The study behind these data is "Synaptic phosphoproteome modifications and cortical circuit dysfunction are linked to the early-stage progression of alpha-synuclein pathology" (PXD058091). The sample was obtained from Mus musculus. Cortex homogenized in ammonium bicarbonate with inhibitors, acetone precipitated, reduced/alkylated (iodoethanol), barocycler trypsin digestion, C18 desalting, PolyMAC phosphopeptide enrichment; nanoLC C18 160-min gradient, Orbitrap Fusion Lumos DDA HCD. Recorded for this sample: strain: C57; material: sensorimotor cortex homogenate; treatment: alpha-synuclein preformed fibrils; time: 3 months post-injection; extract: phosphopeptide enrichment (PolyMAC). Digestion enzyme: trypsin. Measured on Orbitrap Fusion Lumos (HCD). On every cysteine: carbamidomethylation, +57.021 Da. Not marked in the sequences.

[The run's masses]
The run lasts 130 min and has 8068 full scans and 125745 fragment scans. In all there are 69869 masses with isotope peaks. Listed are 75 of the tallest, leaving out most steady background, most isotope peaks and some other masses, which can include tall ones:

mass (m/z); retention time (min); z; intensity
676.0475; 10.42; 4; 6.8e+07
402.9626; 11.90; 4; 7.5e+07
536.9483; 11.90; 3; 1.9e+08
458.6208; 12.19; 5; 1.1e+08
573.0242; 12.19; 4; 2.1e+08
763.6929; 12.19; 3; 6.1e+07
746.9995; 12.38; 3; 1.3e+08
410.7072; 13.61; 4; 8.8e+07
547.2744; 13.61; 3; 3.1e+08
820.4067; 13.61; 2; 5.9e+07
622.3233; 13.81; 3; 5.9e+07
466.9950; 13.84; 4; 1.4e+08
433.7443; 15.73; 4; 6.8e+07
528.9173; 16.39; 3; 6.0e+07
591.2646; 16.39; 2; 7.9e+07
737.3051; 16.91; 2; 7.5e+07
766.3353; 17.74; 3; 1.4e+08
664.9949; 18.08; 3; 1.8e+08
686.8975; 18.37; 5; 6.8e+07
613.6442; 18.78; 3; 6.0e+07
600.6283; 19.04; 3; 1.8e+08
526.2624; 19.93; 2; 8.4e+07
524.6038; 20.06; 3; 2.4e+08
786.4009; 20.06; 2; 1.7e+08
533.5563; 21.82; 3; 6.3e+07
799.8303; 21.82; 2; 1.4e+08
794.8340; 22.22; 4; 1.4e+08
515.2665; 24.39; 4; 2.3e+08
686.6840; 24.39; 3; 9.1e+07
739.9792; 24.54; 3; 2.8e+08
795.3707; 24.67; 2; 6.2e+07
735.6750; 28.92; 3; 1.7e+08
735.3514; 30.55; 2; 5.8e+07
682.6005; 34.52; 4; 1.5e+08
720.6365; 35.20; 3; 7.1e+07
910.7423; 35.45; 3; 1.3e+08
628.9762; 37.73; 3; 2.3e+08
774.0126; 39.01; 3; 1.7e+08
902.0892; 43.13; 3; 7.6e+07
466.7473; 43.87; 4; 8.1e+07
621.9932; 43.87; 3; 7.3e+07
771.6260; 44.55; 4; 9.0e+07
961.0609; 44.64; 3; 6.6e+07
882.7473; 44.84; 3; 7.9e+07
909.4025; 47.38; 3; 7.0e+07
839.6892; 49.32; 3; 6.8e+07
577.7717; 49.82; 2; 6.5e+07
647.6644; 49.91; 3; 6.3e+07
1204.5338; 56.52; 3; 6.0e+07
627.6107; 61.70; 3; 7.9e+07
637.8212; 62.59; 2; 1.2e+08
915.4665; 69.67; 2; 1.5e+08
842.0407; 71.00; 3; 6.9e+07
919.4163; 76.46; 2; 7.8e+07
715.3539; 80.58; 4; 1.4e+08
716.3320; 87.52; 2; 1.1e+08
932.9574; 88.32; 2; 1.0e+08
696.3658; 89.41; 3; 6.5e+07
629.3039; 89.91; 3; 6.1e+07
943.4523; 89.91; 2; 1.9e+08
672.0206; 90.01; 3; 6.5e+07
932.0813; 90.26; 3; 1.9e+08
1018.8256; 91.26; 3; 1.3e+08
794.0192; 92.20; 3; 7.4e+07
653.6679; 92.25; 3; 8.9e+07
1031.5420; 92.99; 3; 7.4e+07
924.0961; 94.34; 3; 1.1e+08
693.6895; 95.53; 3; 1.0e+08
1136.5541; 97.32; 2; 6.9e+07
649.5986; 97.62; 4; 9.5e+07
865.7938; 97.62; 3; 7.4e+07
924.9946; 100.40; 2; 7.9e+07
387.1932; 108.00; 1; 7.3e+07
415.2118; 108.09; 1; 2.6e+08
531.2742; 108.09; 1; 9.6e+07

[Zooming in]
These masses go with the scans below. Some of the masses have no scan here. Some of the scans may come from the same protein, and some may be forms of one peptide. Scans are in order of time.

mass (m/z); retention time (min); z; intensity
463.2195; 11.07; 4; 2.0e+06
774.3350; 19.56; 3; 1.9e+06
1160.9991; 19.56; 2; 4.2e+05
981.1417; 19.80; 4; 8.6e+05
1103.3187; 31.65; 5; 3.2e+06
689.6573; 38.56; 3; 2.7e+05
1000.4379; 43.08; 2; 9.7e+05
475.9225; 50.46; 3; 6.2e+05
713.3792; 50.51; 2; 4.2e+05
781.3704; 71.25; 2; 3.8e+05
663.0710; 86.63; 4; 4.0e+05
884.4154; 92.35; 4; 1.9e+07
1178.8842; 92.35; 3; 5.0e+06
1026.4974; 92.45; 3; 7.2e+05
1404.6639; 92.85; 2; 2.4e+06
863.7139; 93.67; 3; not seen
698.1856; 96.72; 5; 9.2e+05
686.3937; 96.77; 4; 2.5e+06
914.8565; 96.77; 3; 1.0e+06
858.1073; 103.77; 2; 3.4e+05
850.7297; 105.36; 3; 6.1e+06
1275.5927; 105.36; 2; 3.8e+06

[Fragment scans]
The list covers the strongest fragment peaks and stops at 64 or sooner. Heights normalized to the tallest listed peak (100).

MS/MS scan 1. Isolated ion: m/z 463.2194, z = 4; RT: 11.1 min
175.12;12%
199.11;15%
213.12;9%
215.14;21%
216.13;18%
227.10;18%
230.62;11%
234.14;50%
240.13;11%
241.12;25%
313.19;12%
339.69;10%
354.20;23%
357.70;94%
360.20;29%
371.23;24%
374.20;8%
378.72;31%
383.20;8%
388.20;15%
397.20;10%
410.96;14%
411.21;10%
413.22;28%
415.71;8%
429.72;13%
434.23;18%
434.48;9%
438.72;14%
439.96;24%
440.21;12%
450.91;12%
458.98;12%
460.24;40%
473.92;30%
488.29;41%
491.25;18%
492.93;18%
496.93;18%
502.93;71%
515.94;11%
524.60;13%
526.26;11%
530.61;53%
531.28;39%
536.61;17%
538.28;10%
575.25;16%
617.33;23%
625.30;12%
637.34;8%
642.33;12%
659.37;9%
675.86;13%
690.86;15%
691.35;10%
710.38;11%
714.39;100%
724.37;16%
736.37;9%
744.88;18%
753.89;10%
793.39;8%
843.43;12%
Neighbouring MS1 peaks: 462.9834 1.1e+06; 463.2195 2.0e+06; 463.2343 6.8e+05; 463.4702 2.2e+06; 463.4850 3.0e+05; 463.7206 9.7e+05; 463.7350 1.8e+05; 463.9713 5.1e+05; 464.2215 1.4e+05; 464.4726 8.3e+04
Top candidate: GSTSS(+79.97)TRLHEPEKNAR
Confidence in the match: favoured, 75%
Also possible: GSTS(+79.97)STRLHEPEKNAR, outside chance, 10%; GSTSST(+79.97)RLHEPEKNAR, outside chance, 5%
Source protein: Tyrosine-protein phosphatase non-receptor type substrate 1 (Sirpa, P97797)
Fragment ions for the leading candidate: 714.39 -> y6, 357.70 -> y6 2+, 488.29 -> y4, 360.20 -> y3, 413.22 -> y7-H2O 2+, 617.33 -> y5, 438.72 -> p-H3PO4 4+, 675.86 -> y11 2+, 175.12 -> y1, 843.43 -> y7, 450.91 -> y11 3+, 710.38 -> y12-H3PO4 2+, 753.89 -> y13-H3PO4 2+

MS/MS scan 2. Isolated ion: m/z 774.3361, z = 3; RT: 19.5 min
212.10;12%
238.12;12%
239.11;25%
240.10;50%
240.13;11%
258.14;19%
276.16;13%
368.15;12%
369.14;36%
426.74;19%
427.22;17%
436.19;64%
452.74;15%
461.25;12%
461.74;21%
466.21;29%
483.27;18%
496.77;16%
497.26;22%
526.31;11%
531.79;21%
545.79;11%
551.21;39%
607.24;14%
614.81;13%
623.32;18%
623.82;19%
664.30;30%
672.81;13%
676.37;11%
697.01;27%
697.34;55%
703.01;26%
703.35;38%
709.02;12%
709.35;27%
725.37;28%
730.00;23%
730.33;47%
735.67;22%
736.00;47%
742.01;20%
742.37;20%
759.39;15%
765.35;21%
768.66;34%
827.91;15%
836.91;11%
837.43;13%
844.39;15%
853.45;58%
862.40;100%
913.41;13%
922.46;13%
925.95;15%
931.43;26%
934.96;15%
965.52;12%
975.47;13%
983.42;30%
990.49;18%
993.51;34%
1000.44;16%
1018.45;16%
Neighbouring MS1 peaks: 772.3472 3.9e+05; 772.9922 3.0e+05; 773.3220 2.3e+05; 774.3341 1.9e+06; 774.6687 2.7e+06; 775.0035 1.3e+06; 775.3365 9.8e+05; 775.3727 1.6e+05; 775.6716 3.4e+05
Top candidate: QQEVTRKS(+79.97)APSS(+79.97)PTLDCEK
Confidence in the match: probable, 85%
Also possible: something else, outside chance, 15%
Source protein: Nuclear distribution protein nudE-like 1 (Ndel1, Q9ERR1)
Fragment ions: 862.40 -> y7, 436.19 -> y3, 853.45 -> b7-NH3, 240.10 -> b2-NH3, 551.21 -> y4, 369.14 -> b3-NH3, 768.66 -> p-NH3 3+, 664.30 -> y5, 466.21 -> y8-H3PO4 2+, 931.43 -> y8-H3PO4, 239.11 -> b2-H2O, 765.35 -> y6, 426.74 -> b7-H2O 2+, 258.14 -> y2-H2O, 1018.45 -> y9-H3PO4, 844.39 -> y7-H2O, 607.24 -> y10 2+, 276.16 -> y2, 368.15 -> b3-H2O, 836.91 -> b15-H3PO4 2+

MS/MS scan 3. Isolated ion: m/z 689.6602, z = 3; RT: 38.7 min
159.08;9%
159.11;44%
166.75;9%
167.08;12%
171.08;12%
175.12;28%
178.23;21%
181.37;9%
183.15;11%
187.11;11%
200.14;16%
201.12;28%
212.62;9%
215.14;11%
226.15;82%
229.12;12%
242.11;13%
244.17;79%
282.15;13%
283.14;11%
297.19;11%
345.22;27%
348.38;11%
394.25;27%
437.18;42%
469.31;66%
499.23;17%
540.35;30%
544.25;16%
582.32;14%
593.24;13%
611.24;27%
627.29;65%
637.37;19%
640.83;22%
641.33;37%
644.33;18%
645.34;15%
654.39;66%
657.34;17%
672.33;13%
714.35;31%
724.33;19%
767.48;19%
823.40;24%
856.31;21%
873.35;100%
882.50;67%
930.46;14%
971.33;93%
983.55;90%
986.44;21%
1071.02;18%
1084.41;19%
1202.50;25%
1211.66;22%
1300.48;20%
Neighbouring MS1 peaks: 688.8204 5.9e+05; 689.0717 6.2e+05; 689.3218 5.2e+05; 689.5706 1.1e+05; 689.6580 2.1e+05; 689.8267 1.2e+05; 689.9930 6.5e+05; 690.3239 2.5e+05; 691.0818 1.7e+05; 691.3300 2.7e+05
Top candidate: GRSES(+79.97)QMDITDINAPKPK
Confidence in the match: uncertain, 55%
Also possible: GRS(+79.97)ESQMDITDINAPKPK, uncertain, 40%
Source protein: Neprilysin (Mme, Q61391)
Fragment ions for the leading candidate: 873.35 -> b8-H3PO4, 971.33 -> b8, 983.55 -> y9, 226.15 -> y2-H2O, 244.17 -> y2, 882.50 -> y8, 469.31 -> y4, 654.39 -> y6, 627.29 -> b6-H3PO4, 437.18 -> b8-H3PO4 2+, 540.35 -> y5, 201.12 -> DI-CO internal, 394.25 -> APKP internal, 1202.50 -> b11-H3PO4, 1211.66 -> y11, 986.44 -> b9-H3PO4, 856.31 -> b7, 1300.48 -> b11, 767.48 -> y7, 1084.41 -> b9, 637.37 -> y6-NH3, 499.23 -> b5-H3PO4, 544.25 -> b10-H3PO4 2+, 593.24 -> b10 2+, 229.12 -> DI internal, 283.14 -> NAP internal, 297.19 -> APK internal, 215.14 -> IT internal

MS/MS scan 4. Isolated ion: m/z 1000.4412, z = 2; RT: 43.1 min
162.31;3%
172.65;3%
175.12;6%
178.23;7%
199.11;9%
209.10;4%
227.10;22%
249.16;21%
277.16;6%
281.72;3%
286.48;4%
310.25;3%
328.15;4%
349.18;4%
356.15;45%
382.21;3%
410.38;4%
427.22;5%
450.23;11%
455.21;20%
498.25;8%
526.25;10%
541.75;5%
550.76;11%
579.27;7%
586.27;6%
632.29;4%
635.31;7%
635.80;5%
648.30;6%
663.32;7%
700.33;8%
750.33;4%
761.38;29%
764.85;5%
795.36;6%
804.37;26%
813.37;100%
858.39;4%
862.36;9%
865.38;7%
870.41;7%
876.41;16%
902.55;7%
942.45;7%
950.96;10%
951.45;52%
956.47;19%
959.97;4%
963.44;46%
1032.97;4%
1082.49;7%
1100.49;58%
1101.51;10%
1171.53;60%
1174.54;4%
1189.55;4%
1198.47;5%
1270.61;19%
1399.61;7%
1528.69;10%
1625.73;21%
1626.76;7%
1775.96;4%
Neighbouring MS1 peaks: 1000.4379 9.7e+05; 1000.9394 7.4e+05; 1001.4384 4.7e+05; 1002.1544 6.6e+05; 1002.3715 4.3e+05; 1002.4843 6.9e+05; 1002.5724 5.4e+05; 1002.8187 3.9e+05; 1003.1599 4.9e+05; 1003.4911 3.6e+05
Top candidate: YLPEEVAHSDIS(+79.97)ETSSR
Confidence in the match: secure, 99%
Also possible: none close
Source protein: Glutamate receptor ionotropic, NMDA 2A (Grin2a, P35436)
Fragment ions: 813.37 -> y15-H3PO4 2+, 1171.53 -> y11-H3PO4, 1100.49 -> y10-H3PO4, 951.45 -> p-H3PO4 2+, 963.44 -> y9-H3PO4, 356.15 -> PEE internal, 761.38 -> y7-H3PO4, 227.10 -> PE internal, 1625.73 -> y15-H3PO4, 249.16 -> a2, 455.21 -> PEEV internal, 1270.61 -> y12-H3PO4, 876.41 -> y8-H3PO4, 450.23 -> y4, 550.76 -> y10-H3PO4 2+, 526.25 -> PEEVA internal, 1528.69 -> y14-H3PO4, 199.11 -> PE-CO internal, 862.36 -> y15 2+, 700.33 -> y13-H3PO4 2+, 579.27 -> y5, 648.30 -> y6-H3PO4, 175.12 -> y1, 277.16 -> b2, 586.27 -> y11-H3PO4 2+, 764.85 -> y14-H3PO4 2+, 1198.47 -> y10, 635.80 -> y12-H3PO4 2+, 632.29 -> b5, 349.18 -> y3, 209.10 -> AH internal

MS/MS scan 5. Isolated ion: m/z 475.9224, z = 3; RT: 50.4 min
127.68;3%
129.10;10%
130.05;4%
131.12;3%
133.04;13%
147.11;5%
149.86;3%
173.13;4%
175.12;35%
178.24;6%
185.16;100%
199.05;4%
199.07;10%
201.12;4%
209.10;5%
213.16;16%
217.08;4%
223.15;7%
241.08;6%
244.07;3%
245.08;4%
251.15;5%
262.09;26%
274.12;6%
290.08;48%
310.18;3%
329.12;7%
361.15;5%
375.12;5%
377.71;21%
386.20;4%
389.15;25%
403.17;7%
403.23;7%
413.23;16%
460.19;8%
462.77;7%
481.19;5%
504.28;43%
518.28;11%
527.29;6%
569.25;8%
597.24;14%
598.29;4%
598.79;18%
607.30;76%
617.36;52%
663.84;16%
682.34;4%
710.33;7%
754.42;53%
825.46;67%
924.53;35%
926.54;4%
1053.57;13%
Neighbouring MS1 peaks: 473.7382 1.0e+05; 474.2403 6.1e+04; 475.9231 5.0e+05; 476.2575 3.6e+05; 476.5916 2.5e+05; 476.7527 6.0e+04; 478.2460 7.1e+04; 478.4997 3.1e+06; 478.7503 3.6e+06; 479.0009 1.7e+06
Top candidate: VICEVAHITLDR
Confidence in the match: secure, 99%
Also possible: none close
Source protein: Tyrosine-protein phosphatase non-receptor type substrate 1 (Sirpa, P97797)
Fragment ions: 185.16 -> a2, 607.30 -> y10 2+, 825.46 -> y7, 754.42 -> y6, 617.36 -> y5, 290.08 -> CE internal, 504.28 -> y4, 924.53 -> y8, 175.12 -> y1, 262.09 -> CE-CO internal, 389.15 -> CEV internal, 377.71 -> y6 2+, 598.79 -> y10-NH3 2+, 413.23 -> y7 2+, 213.16 -> b2, 663.84 -> y11 2+, 133.04 -> immonium C(cam), 1053.57 -> y9, 518.28 -> y9-H2O 2+, 460.19 -> CEVA internal, 403.23 -> y3, 223.15 -> HI-CO internal, 462.77 -> y8 2+, 403.17 -> ICE internal, 274.12 -> IC internal, 527.29 -> y9 2+, 251.15 -> HI internal, 209.10 -> AH internal, 386.20 -> y3-NH3, 598.29 -> y10-H2O 2+

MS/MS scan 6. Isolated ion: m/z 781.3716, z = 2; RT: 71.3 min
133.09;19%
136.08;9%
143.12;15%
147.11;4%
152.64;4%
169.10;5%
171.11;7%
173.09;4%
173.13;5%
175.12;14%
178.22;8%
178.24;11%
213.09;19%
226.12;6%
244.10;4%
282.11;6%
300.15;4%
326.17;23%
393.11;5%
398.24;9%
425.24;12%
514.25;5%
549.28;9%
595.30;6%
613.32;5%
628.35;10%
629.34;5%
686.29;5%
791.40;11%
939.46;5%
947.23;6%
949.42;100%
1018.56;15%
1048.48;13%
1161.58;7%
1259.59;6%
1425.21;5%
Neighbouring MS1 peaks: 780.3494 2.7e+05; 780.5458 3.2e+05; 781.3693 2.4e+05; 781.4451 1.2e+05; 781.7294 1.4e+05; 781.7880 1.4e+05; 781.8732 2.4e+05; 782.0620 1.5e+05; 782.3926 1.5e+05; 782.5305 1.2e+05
Top candidate: TSPDLVPMGDWTSR
Confidence in the match: probable, 90%
Also possible: none close
Source protein: AP-2 complex subunit alpha-2 (Ap2a2, P17427)
Fragment ions: 949.42 -> y8, 326.17 -> PDL internal, 213.09 -> PD internal, 175.12 -> y1, 1048.48 -> y9, 425.24 -> PDLV internal, 549.28 -> y4, 1161.58 -> y10, 1259.59 -> y11-NH3, 595.30 -> b6-H2O, 613.32 -> b6, 514.25 -> b5

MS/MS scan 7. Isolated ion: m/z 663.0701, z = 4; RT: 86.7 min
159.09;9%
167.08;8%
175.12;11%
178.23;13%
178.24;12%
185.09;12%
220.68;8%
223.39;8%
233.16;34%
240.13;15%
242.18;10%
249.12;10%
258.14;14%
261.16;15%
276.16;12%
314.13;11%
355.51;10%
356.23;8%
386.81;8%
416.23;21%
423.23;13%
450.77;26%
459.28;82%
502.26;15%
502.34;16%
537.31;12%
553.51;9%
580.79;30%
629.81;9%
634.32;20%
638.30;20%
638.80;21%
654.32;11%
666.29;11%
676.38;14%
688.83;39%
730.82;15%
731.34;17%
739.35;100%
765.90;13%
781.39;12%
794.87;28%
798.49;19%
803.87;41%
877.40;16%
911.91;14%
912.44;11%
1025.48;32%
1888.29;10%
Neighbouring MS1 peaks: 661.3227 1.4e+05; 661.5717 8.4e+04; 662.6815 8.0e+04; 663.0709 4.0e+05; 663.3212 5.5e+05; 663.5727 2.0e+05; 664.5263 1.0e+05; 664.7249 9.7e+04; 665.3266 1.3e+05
Top candidate: KLFIGGLS(+79.97)FETTDDSLREHFEK
Confidence in the match: secure, 99%
Also possible: none close
Source protein: Heterogeneous nuclear ribonucleoprotein A3 (Hnrnpa3, Q8BG05)
Fragment ions: 739.35 -> y12 2+, 803.87 -> y13 2+, 688.83 -> y11 2+, 233.16 -> LF-CO internal, 1025.48 -> y18-H3PO4 2+, 580.79 -> y9 2+, 794.87 -> y13-H2O 2+, 638.80 -> y10 2+ 13C, 638.30 -> y10 2+, 798.49 -> b8-H3PO4, 502.34 -> b4, 877.40 -> y14 2+, 261.16 -> LF internal, 911.91 -> y15-H3PO4 2+, 258.14 -> y2-H2O, 423.23 -> y3, 276.16 -> y2, 654.32 -> b17 3+, 242.18 -> b2, 356.23 -> b7-H2O 2+

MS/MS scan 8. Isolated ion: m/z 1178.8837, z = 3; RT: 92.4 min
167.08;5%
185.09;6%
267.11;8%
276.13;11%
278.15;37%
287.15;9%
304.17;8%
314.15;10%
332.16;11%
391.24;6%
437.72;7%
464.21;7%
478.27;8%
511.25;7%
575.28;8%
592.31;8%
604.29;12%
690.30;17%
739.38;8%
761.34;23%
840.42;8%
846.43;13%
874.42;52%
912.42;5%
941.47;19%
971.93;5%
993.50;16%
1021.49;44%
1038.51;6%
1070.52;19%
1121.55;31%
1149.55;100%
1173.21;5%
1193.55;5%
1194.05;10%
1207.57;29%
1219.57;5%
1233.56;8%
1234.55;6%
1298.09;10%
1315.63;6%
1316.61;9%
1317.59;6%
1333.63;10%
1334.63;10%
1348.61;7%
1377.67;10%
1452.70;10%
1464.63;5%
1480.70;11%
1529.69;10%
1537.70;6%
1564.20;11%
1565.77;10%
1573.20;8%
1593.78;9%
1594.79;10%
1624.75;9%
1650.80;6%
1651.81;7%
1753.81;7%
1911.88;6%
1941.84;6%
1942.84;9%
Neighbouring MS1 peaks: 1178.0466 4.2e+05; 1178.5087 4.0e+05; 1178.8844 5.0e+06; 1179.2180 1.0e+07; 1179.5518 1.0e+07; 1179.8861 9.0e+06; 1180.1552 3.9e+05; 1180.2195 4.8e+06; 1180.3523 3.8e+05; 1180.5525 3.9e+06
Top candidate: FRCPEALFQPSFLGMESCGIHETTFNSIMK
Confidence in the match: secure, 99%
Also possible: none close
Source protein: Actin, cytoplasmic 2 (Actg1, P63260) (or a close relative)
Fragment ions: 1149.55 -> b9, 874.42 -> b7, 1021.49 -> b8, 278.15 -> y2, 1121.55 -> a9, 1207.57 -> y10, 761.34 -> b6, 941.47 -> y8, 1070.52 -> y9, 690.30 -> b5, 993.50 -> a8, 846.43 -> a7, 604.29 -> y10 2+, 1480.70 -> b12, 332.16 -> PSF internal, 1564.20 -> b27-NH3 2+, 276.13 -> FQ internal, 1334.63 -> b11 13C, 1452.70 -> a12, 1194.05 -> y21 2+ 13C, 1333.63 -> b11, 1377.67 -> y12, 1594.79 -> b13 13C, 314.15 -> PSF-H2O internal, 1942.84 -> y17 13C, 287.15 -> b2-NH3, 1624.75 -> y14, 1593.78 -> b13, 1316.61 -> b11-NH3, 592.31 -> y5, 840.42 -> y7, 575.28 -> b9 2+, 304.17 -> b2, 739.38 -> y6, 267.11 -> HE internal, 478.27 -> y4, 464.21 -> b3, 1651.81 -> b14 13C, 511.25 -> b8 2+, 1753.81 -> y15, 437.72 -> b7 2+, 391.24 -> y3, 185.09 -> PS internal, 1941.84 -> y17, 1650.80 -> b14, 1537.70 -> y13, 1315.63 -> b11-H2O, 167.08 -> PS-H2O internal, 1173.21 -> p-NH3 3+, 1193.55 -> y21 2+

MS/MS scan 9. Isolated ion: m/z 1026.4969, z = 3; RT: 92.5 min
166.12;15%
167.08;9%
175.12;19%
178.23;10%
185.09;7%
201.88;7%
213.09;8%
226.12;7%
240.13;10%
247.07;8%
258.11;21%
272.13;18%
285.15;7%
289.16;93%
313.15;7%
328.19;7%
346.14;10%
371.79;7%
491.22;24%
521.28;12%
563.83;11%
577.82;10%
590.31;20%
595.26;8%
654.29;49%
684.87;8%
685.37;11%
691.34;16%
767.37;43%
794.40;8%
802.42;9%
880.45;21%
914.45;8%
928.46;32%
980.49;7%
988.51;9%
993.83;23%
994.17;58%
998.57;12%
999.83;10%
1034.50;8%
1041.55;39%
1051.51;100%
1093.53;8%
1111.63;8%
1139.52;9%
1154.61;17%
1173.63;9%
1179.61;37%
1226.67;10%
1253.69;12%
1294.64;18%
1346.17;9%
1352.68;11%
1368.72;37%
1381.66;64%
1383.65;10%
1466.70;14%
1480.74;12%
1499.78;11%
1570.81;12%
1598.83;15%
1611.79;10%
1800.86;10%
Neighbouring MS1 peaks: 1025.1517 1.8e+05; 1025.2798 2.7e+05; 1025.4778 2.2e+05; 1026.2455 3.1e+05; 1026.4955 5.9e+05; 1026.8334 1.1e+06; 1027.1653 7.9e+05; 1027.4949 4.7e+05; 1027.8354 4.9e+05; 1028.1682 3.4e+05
Top candidate: AADFIQRGS(+79.97)LIVDMVSDKGNLIYSDNR
Confidence in the match: secure, 99%
Also possible: none close
Source protein: Glutamate receptor ionotropic, NMDA 2A (Grin2a, P35436)
Fragment ions: 1051.51 -> y9, 289.16 -> y2, 1381.66 -> y12, 994.17 -> p-H3PO4 3+ 13C, 654.29 -> y5, 767.37 -> y6, 1041.55 -> b10-H3PO4, 1368.72 -> b13-H3PO4, 1179.61 -> y10, 928.46 -> b9-H3PO4, 491.22 -> y4, 993.83 -> p-H3PO4 3+, 880.45 -> y7, 258.11 -> b3, 590.31 -> y10 2+, 175.12 -> y1, 1294.64 -> y11, 272.13 -> y2-NH3, 691.34 -> y12 2+, 1598.83 -> b15-H3PO4, 1466.70 -> b13, 1480.74 -> y13, 521.28 -> b10-H3PO4 2+, 685.37 -> b13-H3PO4 2+ 13C, 1499.78 -> b14-H3PO4, 1611.79 -> y14, 577.82 -> b11-H3PO4 2+, 346.14 -> VDM internal, 1346.17 -> b25-H3PO4 2+, 1139.52 -> b10, 802.42 -> b7, 684.87 -> b13-H3PO4 2+, 247.07 -> DM internal, 1034.50 -> y9-NH3, 285.15 -> GNL internal, 328.19 -> IVD internal

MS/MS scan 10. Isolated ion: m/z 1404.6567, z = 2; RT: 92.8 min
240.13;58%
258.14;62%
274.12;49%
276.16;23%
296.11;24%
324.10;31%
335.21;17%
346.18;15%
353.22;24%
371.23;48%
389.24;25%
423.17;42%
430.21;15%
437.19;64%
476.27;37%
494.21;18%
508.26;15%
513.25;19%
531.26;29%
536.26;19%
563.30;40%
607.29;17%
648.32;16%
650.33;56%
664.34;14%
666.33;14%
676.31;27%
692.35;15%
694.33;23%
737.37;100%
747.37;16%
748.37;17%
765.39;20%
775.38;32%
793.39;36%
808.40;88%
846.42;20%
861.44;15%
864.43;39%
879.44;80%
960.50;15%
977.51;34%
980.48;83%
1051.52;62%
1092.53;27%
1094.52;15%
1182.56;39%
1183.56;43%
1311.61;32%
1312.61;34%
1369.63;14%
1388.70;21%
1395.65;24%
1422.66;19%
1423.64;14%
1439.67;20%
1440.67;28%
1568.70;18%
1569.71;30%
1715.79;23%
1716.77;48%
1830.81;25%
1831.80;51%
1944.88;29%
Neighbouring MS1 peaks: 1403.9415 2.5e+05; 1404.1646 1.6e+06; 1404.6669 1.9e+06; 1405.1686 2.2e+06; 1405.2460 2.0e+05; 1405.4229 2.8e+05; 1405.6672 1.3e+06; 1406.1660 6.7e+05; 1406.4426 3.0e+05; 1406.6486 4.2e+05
Top candidate: EKLCYVALDFEQEMATAASSSSLEK with an M+1 precursor
Confidence in the match: favoured, 65%
Also possible: something else, outside chance, 35%
Source protein: Actin, cytoplasmic 2 (Actg1, P63260) (or a close relative), if the peptide is right
Fragment ions: 737.37 -> y7, 808.40 -> y8, 980.48 -> y10, 879.44 -> y9, 437.19 -> LCY internal, 258.14 -> b2, 1051.52 -> y11, 240.13 -> b2-H2O, 650.33 -> y6, 1831.80 -> y17 13C, 274.12 -> LC internal, 371.23 -> b3, 1183.56 -> y12 13C, 423.17 -> CYV internal, 563.30 -> y5, 864.43 -> b7, 1182.56 -> y12, 476.27 -> y4, 793.39 -> b6, 1312.61 -> y13 13C, 977.51 -> b8, 775.38 -> b6-H2O, 1311.61 -> y13, 324.10 -> CY internal, 1569.71 -> y15 13C, 531.26 -> b4, 1440.67 -> y14 13C, 1092.53 -> b9, 676.31 -> b5-H2O, 389.24 -> y3, 1830.81 -> y17, 1395.65 -> p-NH3 2+, 353.22 -> b3-H2O, 296.11 -> CY-CO internal, 694.33 -> b5, 1715.79 -> y16, 276.16 -> y2, 765.39 -> a6, 846.42 -> b7-H2O, 1439.67 -> y14, 536.26 -> LCYV internal, 513.25 -> b4-H2O, 494.21 -> CYVA internal, 1568.70 -> y15, 861.44 -> y9-H2O

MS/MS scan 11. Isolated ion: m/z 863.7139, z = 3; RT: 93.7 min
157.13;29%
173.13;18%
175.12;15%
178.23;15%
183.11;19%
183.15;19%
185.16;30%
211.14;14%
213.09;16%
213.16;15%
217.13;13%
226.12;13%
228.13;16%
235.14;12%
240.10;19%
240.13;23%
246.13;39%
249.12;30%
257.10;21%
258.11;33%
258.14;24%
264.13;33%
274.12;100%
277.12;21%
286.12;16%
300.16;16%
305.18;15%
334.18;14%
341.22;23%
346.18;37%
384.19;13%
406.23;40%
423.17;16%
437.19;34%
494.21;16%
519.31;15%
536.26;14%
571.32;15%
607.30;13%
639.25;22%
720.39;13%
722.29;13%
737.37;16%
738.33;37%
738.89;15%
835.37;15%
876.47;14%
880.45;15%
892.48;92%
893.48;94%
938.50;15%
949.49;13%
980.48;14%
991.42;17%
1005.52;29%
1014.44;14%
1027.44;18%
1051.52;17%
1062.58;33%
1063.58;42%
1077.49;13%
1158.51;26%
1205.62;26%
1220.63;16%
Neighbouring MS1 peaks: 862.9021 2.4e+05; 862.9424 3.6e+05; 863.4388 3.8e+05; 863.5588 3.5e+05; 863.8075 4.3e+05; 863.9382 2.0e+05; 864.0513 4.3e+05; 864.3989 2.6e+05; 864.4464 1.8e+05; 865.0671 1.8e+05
Top candidate: LCYVALGFEQEM(+15.99)AT(+79.97)AASSSSLEK with an M+1 precursor
Confidence in the match: outside chance, 30%
Also possible: something else, favoured, 70%
Source protein: a variant or close relative of Actin, cytoplasmic 2 (Actg1, P63260), if the peptide is right
Fragment ions: 274.12 -> b2, 246.13 -> a2, 437.19 -> b3, 258.14 -> y2-H2O, 991.42 -> y18 2+, 737.37 -> y7, 536.26 -> b4, 720.39 -> b6, 607.30 -> b5

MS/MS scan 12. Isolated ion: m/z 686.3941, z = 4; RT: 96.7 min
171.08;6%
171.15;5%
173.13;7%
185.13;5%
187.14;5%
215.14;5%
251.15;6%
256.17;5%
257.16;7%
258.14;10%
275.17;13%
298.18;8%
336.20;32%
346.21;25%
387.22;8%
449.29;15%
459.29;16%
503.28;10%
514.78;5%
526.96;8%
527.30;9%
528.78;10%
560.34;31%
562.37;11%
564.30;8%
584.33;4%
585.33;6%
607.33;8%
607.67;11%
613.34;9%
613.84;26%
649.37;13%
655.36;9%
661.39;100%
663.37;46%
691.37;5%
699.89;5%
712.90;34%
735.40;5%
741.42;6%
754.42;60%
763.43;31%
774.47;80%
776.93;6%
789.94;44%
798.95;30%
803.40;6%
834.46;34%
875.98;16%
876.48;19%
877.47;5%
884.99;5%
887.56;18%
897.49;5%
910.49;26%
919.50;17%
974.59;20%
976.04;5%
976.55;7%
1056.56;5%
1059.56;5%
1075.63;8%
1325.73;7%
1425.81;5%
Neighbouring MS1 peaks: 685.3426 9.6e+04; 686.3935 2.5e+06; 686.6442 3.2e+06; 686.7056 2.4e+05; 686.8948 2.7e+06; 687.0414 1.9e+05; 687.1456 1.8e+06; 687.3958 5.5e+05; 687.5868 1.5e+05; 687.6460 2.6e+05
Top candidate: VVHLLNDQHLGVVTAATSLITTLAQK
Confidence in the match: secure, 99%
Also possible: none close
Source protein: AP-2 complex subunit alpha-2 (Ap2a2, P17427)
Fragment ions: 661.39 -> y6, 774.47 -> y7, 754.42 -> b14-H2O 2+, 663.37 -> b12 2+, 789.94 -> b15-H2O 2+, 712.90 -> b13 2+, 834.46 -> b16 2+, 336.20 -> b3, 560.34 -> y5, 763.43 -> b14 2+, 798.95 -> b15 2+, 613.84 -> b11 2+, 346.21 -> y3, 974.59 -> y9, 876.48 -> b17-H2O 2+ 13C, 887.56 -> y8, 919.50 -> b8, 875.98 -> b17-H2O 2+, 459.29 -> y4, 449.29 -> b4, 275.17 -> y2, 562.37 -> b5, 258.14 -> y2-NH3, 528.78 -> b9 2+, 1075.63 -> y10, 387.22 -> b7-H2O 2+, 1325.73 -> b12, 257.16 -> y2-H2O, 976.55 -> b19-H2O 2+ 13C, 585.33 -> b10 2+, 251.15 -> HL internal, 884.99 -> b17 2+, 171.15 -> a2, 256.17 -> GVV internal, 1056.56 -> b9, 187.14 -> IT-CO internal, 185.13 -> LA internal, 215.14 -> IT internal, 976.04 -> b19-H2O 2+

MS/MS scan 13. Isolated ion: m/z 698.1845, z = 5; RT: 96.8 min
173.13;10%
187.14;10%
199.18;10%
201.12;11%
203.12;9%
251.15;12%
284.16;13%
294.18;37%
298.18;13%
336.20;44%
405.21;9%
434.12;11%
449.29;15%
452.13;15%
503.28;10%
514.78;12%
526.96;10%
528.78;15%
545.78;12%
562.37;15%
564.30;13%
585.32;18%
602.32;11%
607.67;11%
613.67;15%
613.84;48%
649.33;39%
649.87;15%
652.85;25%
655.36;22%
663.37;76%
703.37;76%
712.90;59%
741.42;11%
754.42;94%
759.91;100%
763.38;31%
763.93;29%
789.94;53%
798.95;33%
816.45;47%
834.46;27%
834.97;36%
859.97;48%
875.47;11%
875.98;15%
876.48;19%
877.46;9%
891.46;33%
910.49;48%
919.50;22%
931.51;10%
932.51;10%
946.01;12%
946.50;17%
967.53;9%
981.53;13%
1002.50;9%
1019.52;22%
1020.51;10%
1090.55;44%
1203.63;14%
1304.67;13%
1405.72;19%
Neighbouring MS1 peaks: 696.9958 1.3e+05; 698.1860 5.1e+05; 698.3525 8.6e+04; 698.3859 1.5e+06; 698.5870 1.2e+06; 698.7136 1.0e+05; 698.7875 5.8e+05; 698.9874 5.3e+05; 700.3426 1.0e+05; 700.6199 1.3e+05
Compared with scan 12, this peptide measures about 744.34 Da heavier. Shared peaks include that scan's b8, b9 2+, b10 2+, b11 2+, b12 2+, b13 2+, b15 2+ and b16 2+. Shifted by that mass: scan 12's y2 to 1019.52 (y8 here), y3 to 1090.55 (y9 here), y4 to 1203.63 (y10 here), y5 to 1304.67 (y11 here), y6 to 1405.72 (y12 here).
Top candidate: VVHLLNDQHLGVVTAATSLITTLAQKNPEEFK
Confidence in the match: secure, 99%
Also possible: none close
Source protein: AP-2 complex subunit alpha-2 (Ap2a2, P17427)
Fragment ions: 759.91 -> y13 2+, 754.42 -> y21 3+, 703.37 -> y12 2+, 663.37 -> b12 2+, 712.90 -> b13 2+, 789.94 -> b15-H2O 2+, 859.97 -> y15 2+, 613.84 -> b11 2+, 910.49 -> y16 2+, 816.45 -> y14 2+, 336.20 -> b3, 1090.55 -> y9, 649.33 -> y5, 294.18 -> y2, 834.97 -> b16 2+ 13C, 891.46 -> y7, 798.95 -> b15 2+, 834.46 -> b16 2+, 652.85 -> y11 2+, 1019.52 -> y8, 919.50 -> b8, 876.48 -> b17-NH3 2+, 1405.72 -> y12, 585.32 -> b10 2+, 449.29 -> b4, 875.98 -> b17-H2O 2+, 562.37 -> b5, 528.78 -> b9 2+, 1203.63 -> y10, 981.53 -> y18 2+, 1304.67 -> y11, 545.78 -> y9 2+, 251.15 -> HL internal, 946.01 -> y17 2+, 602.32 -> y10 2+, 201.12 -> VT internal, 173.13 -> VT-CO internal, 405.21 -> y3-H2O

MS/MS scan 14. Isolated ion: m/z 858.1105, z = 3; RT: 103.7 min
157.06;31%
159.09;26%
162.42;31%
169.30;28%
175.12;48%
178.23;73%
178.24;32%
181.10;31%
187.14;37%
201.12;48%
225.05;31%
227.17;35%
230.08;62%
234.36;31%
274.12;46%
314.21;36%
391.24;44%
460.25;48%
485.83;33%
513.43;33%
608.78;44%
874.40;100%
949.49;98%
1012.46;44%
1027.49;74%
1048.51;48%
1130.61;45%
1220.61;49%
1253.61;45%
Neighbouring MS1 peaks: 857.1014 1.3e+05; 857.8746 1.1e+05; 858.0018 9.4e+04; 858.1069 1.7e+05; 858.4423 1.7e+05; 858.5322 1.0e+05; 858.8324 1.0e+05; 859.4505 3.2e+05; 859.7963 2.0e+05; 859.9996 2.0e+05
Top candidate: LLSPFM(+15.99)PFVT(+79.97)EELFQRLPRR
Confidence in the match: uncertain, 40%
Also possible: LLS(+79.97)PFM(+15.99)PFVTEELFQRLPRR, outside chance, 15%; something else, uncertain, 45%
Source protein: Valine--tRNA ligase (Vars1, Q9Z1Q9), if the peptide is right
Fragment ions for the leading candidate: 949.49 -> b8, 175.12 -> y1, 314.21 -> b3, 227.17 -> b2

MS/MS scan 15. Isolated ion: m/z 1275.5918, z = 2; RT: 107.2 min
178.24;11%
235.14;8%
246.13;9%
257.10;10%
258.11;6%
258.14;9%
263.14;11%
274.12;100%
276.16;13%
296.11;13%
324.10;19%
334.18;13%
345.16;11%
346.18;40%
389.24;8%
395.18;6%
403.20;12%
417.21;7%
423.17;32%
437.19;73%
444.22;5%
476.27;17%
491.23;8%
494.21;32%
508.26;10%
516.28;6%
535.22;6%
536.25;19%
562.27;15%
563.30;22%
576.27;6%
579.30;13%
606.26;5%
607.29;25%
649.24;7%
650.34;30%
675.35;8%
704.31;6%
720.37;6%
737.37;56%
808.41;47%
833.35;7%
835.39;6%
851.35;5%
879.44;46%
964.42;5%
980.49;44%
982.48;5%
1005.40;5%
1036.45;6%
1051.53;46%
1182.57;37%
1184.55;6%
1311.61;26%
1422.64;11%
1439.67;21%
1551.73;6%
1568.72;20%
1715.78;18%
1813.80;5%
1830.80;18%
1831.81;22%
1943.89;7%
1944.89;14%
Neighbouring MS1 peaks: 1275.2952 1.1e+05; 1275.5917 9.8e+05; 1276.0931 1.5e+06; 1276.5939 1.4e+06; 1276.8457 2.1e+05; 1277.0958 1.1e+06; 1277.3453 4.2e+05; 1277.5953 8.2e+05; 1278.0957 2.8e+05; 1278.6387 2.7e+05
Top candidate: LCYVALDFEQEMATAASSSSLEK
Confidence in the match: secure, 99%
Also possible: none close
Source protein: Actin, cytoplasmic 2 (Actg1, P63260) (or a close relative)
Fragment ions: 274.12 -> b2, 437.19 -> b3, 737.37 -> y7, 808.41 -> y8, 879.44 -> y9, 1051.53 -> y11, 980.49 -> y10, 1182.57 -> y12, 494.21 -> CYVA internal, 423.17 -> CYV internal, 650.34 -> y6, 1311.61 -> y13, 607.29 -> b5, 563.30 -> y5, 1831.81 -> y17 13C, 1439.67 -> y14, 1568.72 -> y15, 324.10 -> CY internal, 536.25 -> b4, 1715.78 -> y16, 1830.80 -> y17, 476.27 -> y4, 1944.89 -> y18 13C, 579.30 -> a5, 334.18 -> YVA internal, 276.16 -> y2, 296.11 -> CY-CO internal, 1422.64 -> y14-NH3, 263.14 -> YV internal, 508.26 -> a4, 258.14 -> y2-H2O, 246.13 -> a2, 389.24 -> y3, 235.14 -> YV-CO internal, 1943.89 -> y18, 720.37 -> b6, 258.11 -> EQ internal, 1813.80 -> b16

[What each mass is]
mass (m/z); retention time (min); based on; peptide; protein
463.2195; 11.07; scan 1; GSTSS(+79.97)TRLHEPEKNAR (site uncertain); Sirpa
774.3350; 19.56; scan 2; QQEVTRKS(+79.97)APSS(+79.97)PTLDCEK; Ndel1
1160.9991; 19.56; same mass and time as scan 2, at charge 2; QQEVTRKS(+79.97)APSS(+79.97)PTLDCEK; Ndel1
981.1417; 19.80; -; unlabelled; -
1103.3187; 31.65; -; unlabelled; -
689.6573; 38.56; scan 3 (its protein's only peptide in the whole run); GRSES(+79.97)QMDITDINAPKPK (site uncertain); Mme (rests on one peptide)
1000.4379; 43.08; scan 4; YLPEEVAHSDIS(+79.97)ETSSR; Grin2a
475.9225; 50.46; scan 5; VICEVAHITLDR; Sirpa
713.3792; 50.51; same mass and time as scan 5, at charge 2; VICEVAHITLDR; Sirpa
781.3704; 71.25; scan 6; TSPDLVPMGDWTSR; Ap2a2
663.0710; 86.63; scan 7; KLFIGGLS(+79.97)FETTDDSLREHFEK; Hnrnpa3
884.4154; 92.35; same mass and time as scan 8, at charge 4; FRCPEALFQPSFLGMESCGIHETTFNSIMK; Actg1 (or a close relative)
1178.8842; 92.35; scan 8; FRCPEALFQPSFLGMESCGIHETTFNSIMK; Actg1 (or a close relative)
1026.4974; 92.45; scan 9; AADFIQRGS(+79.97)LIVDMVSDKGNLIYSDNR; Grin2a
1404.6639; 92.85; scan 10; EKLCYVALDFEQEMATAASSSSLEK with an M+1 precursor (uncertain); Actg1 (or a close relative), if the peptide is right
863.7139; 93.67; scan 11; LCYVALGFEQEM(+15.99)AT(+79.97)AASSSSLEK with an M+1 precursor (only a guess); a variant or close relative of Actg1, if the peptide is right
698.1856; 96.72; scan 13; VVHLLNDQHLGVVTAATSLITTLAQKNPEEFK; Ap2a2
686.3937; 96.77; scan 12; VVHLLNDQHLGVVTAATSLITTLAQK; Ap2a2
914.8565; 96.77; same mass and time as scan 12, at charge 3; VVHLLNDQHLGVVTAATSLITTLAQK; Ap2a2
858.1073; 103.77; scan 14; LLSPFM(+15.99)PFVT(+79.97)EELFQRLPRR (only a guess); Vars1, if the peptide is right
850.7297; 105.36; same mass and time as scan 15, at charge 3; LCYVALDFEQEMATAASSSSLEK; Actg1 (or a close relative)
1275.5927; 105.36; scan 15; LCYVALDFEQEMATAASSSSLEK; Actg1 (or a close relative)

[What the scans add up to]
- Scans 1 and 5: 2 peptides of Tyrosine-protein phosphatase non-receptor type substrate 1 (Sirpa, P97797). These scans cover residues 227-238 and 405-420 of its 513 residues.
- Scans 4 and 9: 2 peptides of Glutamate receptor ionotropic, NMDA 2A (Grin2a, P35436). These scans cover residues 921-947 and 1051-1067 of its 1464 residues.
- Scans 6, 12 and 13: 3 peptides of AP-2 complex subunit alpha-2 (Ap2a2, P17427). These scans cover residues 178-223 of its 938 residues.
- Scans 8 and 15: 2 peptides of Actin, cytoplasmic 2 (Actg1, P63260). These scans cover residues 216-238 and 255-284 of its 375 residues. Each could also come from a close relative. Scans 10 and 11 may belong here too.